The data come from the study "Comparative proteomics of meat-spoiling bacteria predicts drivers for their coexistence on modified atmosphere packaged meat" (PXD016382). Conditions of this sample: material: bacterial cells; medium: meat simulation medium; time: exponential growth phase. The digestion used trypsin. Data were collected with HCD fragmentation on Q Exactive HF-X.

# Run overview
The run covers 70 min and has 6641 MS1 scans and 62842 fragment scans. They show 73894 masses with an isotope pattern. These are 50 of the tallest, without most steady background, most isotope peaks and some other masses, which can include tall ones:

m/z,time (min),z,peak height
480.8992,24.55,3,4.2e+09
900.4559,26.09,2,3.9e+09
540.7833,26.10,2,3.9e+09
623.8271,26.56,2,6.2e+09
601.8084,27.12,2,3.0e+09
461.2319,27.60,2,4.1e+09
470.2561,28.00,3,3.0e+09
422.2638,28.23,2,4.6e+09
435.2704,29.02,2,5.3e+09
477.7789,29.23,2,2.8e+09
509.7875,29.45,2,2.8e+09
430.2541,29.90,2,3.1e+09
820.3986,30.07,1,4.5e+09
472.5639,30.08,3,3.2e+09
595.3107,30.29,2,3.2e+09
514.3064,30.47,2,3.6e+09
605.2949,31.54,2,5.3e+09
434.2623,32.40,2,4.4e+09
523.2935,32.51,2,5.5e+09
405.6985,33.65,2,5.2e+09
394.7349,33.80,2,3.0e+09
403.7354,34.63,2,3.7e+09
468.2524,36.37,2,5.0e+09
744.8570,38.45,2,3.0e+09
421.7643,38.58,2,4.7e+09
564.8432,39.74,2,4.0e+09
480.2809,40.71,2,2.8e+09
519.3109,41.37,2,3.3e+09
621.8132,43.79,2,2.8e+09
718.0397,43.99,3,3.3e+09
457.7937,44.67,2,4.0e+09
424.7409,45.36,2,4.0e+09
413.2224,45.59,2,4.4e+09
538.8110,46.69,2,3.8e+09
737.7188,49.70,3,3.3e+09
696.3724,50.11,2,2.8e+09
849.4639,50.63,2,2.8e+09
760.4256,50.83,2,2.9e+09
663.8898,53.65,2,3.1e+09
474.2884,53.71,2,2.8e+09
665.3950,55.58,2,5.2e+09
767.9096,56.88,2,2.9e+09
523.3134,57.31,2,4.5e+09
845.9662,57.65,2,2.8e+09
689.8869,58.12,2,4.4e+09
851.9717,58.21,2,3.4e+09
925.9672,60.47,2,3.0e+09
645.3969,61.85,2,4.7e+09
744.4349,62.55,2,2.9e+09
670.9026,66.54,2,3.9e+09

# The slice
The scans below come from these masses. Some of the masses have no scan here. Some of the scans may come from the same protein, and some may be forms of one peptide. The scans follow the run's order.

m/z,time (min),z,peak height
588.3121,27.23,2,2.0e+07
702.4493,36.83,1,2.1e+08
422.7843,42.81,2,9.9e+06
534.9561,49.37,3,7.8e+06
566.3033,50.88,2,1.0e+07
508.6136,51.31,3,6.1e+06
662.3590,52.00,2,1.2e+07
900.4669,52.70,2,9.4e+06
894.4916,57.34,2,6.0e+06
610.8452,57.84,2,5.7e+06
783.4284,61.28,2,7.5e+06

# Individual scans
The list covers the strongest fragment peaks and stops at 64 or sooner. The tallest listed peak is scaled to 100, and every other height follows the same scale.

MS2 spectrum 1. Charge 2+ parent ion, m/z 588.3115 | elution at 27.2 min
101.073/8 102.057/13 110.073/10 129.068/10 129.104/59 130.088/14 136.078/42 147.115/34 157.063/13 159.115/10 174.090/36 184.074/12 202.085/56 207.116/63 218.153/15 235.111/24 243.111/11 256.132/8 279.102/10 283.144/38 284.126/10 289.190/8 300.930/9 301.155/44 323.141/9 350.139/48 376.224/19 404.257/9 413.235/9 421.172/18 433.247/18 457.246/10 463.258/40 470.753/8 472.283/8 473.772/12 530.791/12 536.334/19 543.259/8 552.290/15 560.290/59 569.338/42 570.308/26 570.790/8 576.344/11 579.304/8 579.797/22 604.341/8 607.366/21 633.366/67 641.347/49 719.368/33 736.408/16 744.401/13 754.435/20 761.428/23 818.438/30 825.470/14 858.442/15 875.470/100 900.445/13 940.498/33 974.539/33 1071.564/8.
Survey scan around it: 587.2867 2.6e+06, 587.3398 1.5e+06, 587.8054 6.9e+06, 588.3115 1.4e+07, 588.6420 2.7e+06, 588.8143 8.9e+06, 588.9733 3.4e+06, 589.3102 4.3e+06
ID: NSVNQGISSAAK
Conf.: 99%
From: Acyltransferase family protein (RAK27_05825, A0AAW9K1D4)
Fragment ions: 875.470 -> y9, 633.366 -> y7, 129.104 -> y1-H2O, 202.085 -> b2, 301.155 -> b3, 463.258 -> y5, 283.144 -> b3-H2O, 174.090 -> a2, 147.115 -> y1, 974.539 -> y10, 761.428 -> y8, 579.797 -> precursor-NH3^2, 376.224 -> y4, 858.442 -> y9-NH3, 218.153 -> y2, 130.088 -> y1-NH3, 744.401 -> y8-NH3, 184.074 -> b2-H2O, 243.111 -> NQ internal, 576.344 -> y6, 284.126 -> b3-NH3, 289.190 -> y3, 579.304 -> precursor-H2O^2, 543.259 -> b5, 101.073 -> imm. Q

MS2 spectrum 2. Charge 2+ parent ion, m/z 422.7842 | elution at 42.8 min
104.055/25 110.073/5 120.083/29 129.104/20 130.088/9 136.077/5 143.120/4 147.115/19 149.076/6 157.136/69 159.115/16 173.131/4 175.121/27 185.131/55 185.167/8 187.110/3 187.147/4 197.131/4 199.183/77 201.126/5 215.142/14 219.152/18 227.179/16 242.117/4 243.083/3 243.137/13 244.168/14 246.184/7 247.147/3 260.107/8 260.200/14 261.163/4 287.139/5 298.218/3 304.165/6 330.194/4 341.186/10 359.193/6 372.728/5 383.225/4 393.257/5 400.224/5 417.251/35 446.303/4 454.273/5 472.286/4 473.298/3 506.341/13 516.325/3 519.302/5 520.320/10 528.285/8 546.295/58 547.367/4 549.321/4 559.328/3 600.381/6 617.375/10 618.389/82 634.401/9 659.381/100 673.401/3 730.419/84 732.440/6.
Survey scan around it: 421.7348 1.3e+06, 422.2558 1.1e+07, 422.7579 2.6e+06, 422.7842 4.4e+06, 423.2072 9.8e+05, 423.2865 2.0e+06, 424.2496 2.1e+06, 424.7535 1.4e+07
ID: LIATSVLK
Conf.: 98%
From: Acyltransferase family protein (RAK27_05825, A0AAW9K1D4)
Fragment ions: 618.389 -> y6, 199.183 -> a2, 129.104 -> y1-H2O, 147.115 -> y1, 227.179 -> b2, 260.200 -> y2, 215.142 -> y4-NH3^2, 130.088 -> y1-NH3, 600.381 -> y6-H2O, 446.303 -> y4, 298.218 -> b3

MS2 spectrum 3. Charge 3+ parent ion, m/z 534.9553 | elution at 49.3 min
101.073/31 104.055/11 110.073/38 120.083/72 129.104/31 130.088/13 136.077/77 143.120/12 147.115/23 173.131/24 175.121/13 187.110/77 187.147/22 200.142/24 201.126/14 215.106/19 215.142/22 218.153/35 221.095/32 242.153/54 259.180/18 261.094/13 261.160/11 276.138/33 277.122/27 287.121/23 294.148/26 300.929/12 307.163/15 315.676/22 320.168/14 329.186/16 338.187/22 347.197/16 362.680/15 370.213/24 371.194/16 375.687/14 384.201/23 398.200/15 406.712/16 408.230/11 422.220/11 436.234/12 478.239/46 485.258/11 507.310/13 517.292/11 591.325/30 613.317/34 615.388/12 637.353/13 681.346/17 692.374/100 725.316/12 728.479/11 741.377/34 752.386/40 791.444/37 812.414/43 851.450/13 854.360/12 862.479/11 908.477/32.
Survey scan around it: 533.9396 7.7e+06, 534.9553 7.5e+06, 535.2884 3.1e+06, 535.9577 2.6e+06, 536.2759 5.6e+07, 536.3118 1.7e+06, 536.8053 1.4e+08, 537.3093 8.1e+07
ID: SLHFQQAVTLMEAK
Conf.: 99%
From: Gfo/Idh/MocA family oxidoreductase (RAK27_08330, A0AAW9K5K4)
Fragment ions: 692.374 -> y6, 120.083 -> imm. F, 478.239 -> y4, 812.414 -> b7, 110.073 -> imm. H, 791.444 -> y7, 218.153 -> y2, 613.317 -> b5, 741.377 -> b6, 276.138 -> FQ internal, 101.073 -> imm. Q, 129.104 -> y1-H2O, 591.325 -> y5, 200.142 -> y2-H2O, 173.131 -> a2, 147.115 -> y1, 187.147 -> TL-CO internal, 215.142 -> TL internal, 338.187 -> b3, 347.197 -> y3, 329.186 -> y3-H2O, 371.194 -> b6^2, 406.712 -> b7^2, 307.163 -> b5^2, 362.680 -> b6-NH3^2, 398.200 -> b7-NH3^2, 201.126 -> b2, 130.088 -> y1-NH3, 261.094 -> ME internal, 104.055 -> imm. M, 862.479 -> y8, 485.258 -> b4

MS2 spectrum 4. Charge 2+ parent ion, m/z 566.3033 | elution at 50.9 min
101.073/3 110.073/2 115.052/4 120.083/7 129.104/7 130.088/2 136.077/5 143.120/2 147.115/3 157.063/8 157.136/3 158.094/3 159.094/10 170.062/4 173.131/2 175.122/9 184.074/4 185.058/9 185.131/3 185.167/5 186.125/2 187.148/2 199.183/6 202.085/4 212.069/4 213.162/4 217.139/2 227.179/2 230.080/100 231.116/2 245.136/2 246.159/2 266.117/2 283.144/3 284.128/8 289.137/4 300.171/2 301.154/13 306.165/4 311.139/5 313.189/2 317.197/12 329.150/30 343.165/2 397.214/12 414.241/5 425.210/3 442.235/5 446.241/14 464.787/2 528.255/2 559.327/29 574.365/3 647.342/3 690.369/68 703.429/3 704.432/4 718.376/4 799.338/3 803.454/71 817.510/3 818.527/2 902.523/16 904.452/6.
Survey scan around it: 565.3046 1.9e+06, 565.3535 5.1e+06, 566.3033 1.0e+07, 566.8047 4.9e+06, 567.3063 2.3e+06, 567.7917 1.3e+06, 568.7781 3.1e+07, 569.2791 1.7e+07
ID: NN(deam)VLMLEAAR
Conf.: 80%
Runners-up: N(deam)NVLMLEAAR - 15%
The peaks do not settle the modification site.
From: Gfo/Idh/MocA family oxidoreductase (RAK27_08330, A0AAW9K5K4)
Fragment ions under the best match: 230.080 -> b2, 803.454 -> y7, 690.369 -> y6, 329.150 -> b3, 559.327 -> y5, 902.523 -> y8, 446.241 -> y4, 301.154 -> a3, 317.197 -> y3, 175.122 -> y1, 442.235 -> b4, 185.167 -> VL-CO internal, 311.139 -> b3-H2O, 414.241 -> a4, 202.085 -> a2, 213.162 -> VL internal, 212.069 -> b2-H2O, 158.094 -> y1-NH3, 425.210 -> b4-NH3, 300.171 -> y3-NH3, 246.159 -> y2, 217.139 -> LM-CO internal, 245.136 -> LM internal

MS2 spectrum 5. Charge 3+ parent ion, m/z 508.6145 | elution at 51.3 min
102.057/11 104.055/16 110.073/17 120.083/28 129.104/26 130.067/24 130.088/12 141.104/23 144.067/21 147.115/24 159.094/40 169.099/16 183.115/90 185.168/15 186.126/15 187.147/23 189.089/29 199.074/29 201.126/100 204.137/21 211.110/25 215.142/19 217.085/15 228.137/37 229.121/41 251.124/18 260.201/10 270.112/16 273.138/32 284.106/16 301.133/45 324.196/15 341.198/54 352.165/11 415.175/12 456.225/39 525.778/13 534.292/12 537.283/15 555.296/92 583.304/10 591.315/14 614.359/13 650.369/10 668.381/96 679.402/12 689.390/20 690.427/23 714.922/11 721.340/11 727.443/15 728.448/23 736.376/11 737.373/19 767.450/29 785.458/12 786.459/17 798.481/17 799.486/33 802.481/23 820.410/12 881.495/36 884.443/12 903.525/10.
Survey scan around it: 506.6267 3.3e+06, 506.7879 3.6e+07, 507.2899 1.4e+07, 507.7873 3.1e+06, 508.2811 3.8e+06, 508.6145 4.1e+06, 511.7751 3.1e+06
ID: EVLNWNVIVDHGK at M+1
Conf.: 99%
From: Acyltransferase family protein (RAK27_05825, A0AAW9K1D4)
Fragment ions: 201.126 -> a2, 668.381 -> y6, 555.296 -> y5, 341.198 -> y3, 301.133 -> NW internal, 229.121 -> b2, 159.094 -> imm. W, 456.225 -> y4, 228.137 -> LN internal, 881.495 -> y8, 273.138 -> NW-CO internal, 767.450 -> y7, 129.104 -> y1-H2O, 211.110 -> b2-H2O, 147.115 -> y1, 204.137 -> y2, 110.073 -> imm. H, 324.196 -> b3-H2O, 186.126 -> y2-H2O, 537.283 -> y5-H2O, 591.315 -> y10^2, 525.778 -> y9-NH3^2, 534.292 -> y9^2, 415.175 -> NWN internal, 130.088 -> y1-NH3, 352.165 -> VDH internal, 102.057 -> a1, 650.369 -> y6-H2O

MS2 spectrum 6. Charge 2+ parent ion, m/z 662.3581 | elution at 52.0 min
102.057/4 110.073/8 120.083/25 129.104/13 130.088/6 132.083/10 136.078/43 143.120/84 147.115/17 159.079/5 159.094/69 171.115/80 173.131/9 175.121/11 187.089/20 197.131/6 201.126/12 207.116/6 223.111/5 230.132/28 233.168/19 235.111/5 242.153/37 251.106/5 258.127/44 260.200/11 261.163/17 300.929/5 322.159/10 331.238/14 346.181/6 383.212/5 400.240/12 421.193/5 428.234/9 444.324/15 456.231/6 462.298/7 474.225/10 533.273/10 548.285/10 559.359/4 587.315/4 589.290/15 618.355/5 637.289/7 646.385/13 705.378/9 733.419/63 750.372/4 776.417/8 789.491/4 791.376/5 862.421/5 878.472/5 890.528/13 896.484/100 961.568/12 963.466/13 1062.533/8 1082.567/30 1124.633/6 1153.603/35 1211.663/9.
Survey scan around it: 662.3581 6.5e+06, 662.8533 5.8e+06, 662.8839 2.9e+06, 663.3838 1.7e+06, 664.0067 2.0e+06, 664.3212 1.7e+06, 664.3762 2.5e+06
ID: IFVTALEDC(cam)VR at M+1
Conf.: 70%
Runners-up: something else - 30%
From: P-II family nitrogen regulator (RAK27_07240, A0AAW9JY73), if the peptide is right
Fragment ions: 120.083 -> imm. F, 233.168 -> a2, 261.163 -> b2, 963.466 -> y8, 175.121 -> y1, 1062.533 -> y9, 862.421 -> y7, 791.376 -> y6, 102.057 -> imm. E

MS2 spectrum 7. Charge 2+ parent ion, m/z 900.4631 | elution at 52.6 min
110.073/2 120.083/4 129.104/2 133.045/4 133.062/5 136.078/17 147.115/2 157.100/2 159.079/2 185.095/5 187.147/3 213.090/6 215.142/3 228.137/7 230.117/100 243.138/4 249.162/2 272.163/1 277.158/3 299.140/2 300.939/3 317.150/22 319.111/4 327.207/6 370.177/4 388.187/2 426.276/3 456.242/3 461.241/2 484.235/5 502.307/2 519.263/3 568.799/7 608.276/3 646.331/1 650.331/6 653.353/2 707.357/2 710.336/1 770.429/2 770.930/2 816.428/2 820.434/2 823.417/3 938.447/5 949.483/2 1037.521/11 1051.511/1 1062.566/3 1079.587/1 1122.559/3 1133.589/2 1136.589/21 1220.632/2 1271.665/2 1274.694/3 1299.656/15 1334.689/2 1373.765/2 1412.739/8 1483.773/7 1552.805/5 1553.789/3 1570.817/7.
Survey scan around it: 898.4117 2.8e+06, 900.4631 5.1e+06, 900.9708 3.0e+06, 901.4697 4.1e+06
ID: FAQHPEIDVVYIASPN
Conf.: 99%
From: Gfo/Idh/MocA family oxidoreductase (RAK27_08330, A0AAW9K5K4)
Fragment ions: 230.117 -> y2, 317.150 -> y3, 1136.589 -> b10, 136.078 -> imm. Y, 1299.656 -> b11, 1037.521 -> b9, 1412.739 -> b12, 568.799 -> b10^2, 1570.817 -> b14, 1483.773 -> b13, 650.331 -> b11^2, 213.090 -> y2-NH3, 133.062 -> y1, 484.235 -> b4, 185.095 -> SP internal, 938.447 -> b8, 1552.805 -> b14-H2O, 370.177 -> y4-H2O, 120.083 -> imm. F, 243.138 -> EI internal, 1553.789 -> b14-NH3, 823.417 -> b7, 519.263 -> b9^2, 215.142 -> EI-CO internal, 456.242 -> a4, 277.158 -> YI internal, 157.100 -> SP-CO internal, 110.073 -> imm. H, 388.187 -> y4, 249.162 -> YI-CO internal, 299.140 -> y3-H2O, 1271.665 -> a11, 159.079 -> AS internal, 646.331 -> y6-H2O, 710.336 -> b6, 272.163 -> IAS internal

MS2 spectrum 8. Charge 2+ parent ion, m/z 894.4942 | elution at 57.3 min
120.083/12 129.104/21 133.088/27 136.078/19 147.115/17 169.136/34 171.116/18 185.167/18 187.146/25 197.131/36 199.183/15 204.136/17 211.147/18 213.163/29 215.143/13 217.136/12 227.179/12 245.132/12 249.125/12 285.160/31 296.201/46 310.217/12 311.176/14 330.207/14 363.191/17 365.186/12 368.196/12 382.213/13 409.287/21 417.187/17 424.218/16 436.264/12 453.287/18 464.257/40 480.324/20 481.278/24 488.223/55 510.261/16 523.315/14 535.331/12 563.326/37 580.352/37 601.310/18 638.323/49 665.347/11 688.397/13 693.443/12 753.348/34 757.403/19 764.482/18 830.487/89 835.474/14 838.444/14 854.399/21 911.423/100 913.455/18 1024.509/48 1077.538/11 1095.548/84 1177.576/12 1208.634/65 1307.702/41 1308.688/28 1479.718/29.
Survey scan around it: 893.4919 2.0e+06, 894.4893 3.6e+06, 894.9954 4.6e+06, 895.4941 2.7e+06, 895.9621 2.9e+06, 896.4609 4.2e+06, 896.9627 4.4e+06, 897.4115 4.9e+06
ID: LGNPVVIALGTN(deam)GAFTDK
Conf.: 99%
From: Acyltransferase family protein (RAK27_05825, A0AAW9K1D4)
Fragment ions: 911.423 -> y9, 1095.548 -> y11, 1208.634 -> y12, 638.323 -> y6, 1024.509 -> y10, 296.201 -> PVV internal, 1307.702 -> y13, 464.257 -> b5-NH3, 563.326 -> b6-NH3, 580.352 -> b6, 197.131 -> PV internal, 169.136 -> PV-CO internal, 753.348 -> y7, 285.160 -> b3, 213.163 -> VI internal, 481.278 -> b5, 854.399 -> y8, 409.287 -> PVVI internal, 129.104 -> y1-H2O, 480.324 -> PVVIA internal, 764.482 -> b8, 171.116 -> b2, 453.287 -> a5, 185.167 -> VI-CO internal, 147.115 -> y1, 363.191 -> y3, 510.261 -> y4, 311.176 -> NPV internal, 382.213 -> b4, 693.443 -> b7, 120.083 -> imm. F, 249.125 -> FT internal, 368.196 -> GNPV internal, 365.186 -> b4-NH3, 1077.538 -> y11-H2O

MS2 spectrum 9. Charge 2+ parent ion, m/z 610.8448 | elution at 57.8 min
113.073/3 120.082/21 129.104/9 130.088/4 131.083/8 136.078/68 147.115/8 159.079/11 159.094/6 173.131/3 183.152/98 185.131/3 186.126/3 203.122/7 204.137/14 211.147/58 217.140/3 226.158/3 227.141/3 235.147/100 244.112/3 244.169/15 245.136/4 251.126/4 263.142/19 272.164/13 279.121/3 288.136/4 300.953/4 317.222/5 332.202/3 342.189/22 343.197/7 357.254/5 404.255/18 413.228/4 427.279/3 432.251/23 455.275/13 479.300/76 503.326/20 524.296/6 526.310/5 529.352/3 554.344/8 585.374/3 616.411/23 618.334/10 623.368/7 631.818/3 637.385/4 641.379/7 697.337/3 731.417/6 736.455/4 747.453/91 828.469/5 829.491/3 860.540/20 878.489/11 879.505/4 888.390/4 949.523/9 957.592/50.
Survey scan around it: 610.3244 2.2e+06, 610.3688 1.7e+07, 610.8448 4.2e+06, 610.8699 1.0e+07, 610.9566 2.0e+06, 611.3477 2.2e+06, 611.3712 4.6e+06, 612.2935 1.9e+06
ID: SALAFIWPSTK
Conf.: 95%
From: Acyltransferase family protein (RAK27_05825, A0AAW9K1D4)
Fragment ions: 432.251 -> y4, 120.082 -> imm. F, 244.169 -> a3, 272.164 -> b3, 878.489 -> y7, 159.079 -> b2, 618.334 -> y5, 129.104 -> y1-H2O, 949.523 -> y8, 147.115 -> y1, 131.083 -> a2, 159.094 -> imm. W, 731.417 -> y6, 130.088 -> y1-NH3

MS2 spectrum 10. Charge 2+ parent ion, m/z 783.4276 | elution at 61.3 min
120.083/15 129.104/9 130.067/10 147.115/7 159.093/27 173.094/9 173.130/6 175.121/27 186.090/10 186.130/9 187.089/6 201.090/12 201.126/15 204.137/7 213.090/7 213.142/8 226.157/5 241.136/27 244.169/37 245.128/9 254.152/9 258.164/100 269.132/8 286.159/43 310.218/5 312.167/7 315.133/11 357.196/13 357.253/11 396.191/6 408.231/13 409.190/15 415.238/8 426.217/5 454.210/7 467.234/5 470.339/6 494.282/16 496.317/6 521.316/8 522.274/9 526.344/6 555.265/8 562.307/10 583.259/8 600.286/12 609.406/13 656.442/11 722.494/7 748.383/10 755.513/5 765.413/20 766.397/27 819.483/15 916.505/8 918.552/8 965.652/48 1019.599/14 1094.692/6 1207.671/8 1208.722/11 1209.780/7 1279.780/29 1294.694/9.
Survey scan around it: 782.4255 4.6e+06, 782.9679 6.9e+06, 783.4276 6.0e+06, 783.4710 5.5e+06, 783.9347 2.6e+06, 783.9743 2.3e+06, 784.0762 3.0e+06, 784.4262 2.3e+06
ID: ASISGMTVAQVLGFGK
Conf.: 90%
From: P-II family nitrogen regulator (RAK27_07240, A0AAW9JY73)
Fragment ions: 244.169 -> a3, 819.483 -> y8, 120.083 -> imm. F, 1019.599 -> y10, 408.231 -> y4, 254.152 -> b3-H2O, 1294.694 -> y13, 129.104 -> y1-H2O, 1207.671 -> y12, 918.552 -> y9, 521.316 -> y5, 204.137 -> y2, 147.115 -> y1
Likely also present: WVANEPLVSVILPK [z=2] - 286.159 -> b2, 357.196 -> b3, 357.253 -> y3, 470.339 -> y4, 600.286 -> b5, 656.442 -> y6, 755.513 -> y7, 965.652 -> y9, 1094.692 -> y10, 1279.780 -> y12

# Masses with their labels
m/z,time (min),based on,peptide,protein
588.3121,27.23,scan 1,NSVNQGISSAAK,Acyltransferase family protein (A0AAW9K1D4)
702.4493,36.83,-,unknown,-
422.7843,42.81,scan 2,LIATSVLK,Acyltransferase family protein (A0AAW9K1D4)
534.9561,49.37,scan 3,SLHFQQAVTLMEAK,Gfo/Idh/MocA family oxidoreductase (A0AAW9K5K4)
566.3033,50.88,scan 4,NN(deam)VLMLEAAR (site uncertain),Gfo/Idh/MocA family oxidoreductase (A0AAW9K5K4)
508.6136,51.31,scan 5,EVLNWNVIVDHGK at M+1,Acyltransferase family protein (A0AAW9K1D4)
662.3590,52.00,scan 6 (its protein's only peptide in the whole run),IFVTALEDC(cam)VR at M+1 (uncertain),"P-II family nitrogen regulator (A0AAW9JY73), if the peptide is right (rests on one peptide)"
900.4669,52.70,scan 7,FAQHPEIDVVYIASPN,Gfo/Idh/MocA family oxidoreductase (A0AAW9K5K4)
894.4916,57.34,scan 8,LGNPVVIALGTN(deam)GAFTDK,Acyltransferase family protein (A0AAW9K1D4)
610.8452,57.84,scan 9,SALAFIWPSTK,Acyltransferase family protein (A0AAW9K1D4)
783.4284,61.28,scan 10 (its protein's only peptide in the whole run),ASISGMTVAQVLGFGK,P-II family nitrogen regulator (A0AAW9JY73) (rests on one peptide)

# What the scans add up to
- Scans 1, 2, 5, 8 and 9: 5 peptides of Acyltransferase family protein (RAK27_05825, A0AAW9K1D4). These scans cover residues 217-227, 365-377, 521-538, 566-577 and 616-623 of its 624 residues.
- Scans 3, 4 and 7: 3 peptides of Gfo/Idh/MocA family oxidoreductase (RAK27_08330, A0AAW9K5K4). These scans cover residues 58-87 and 113-122 of its 334 residues.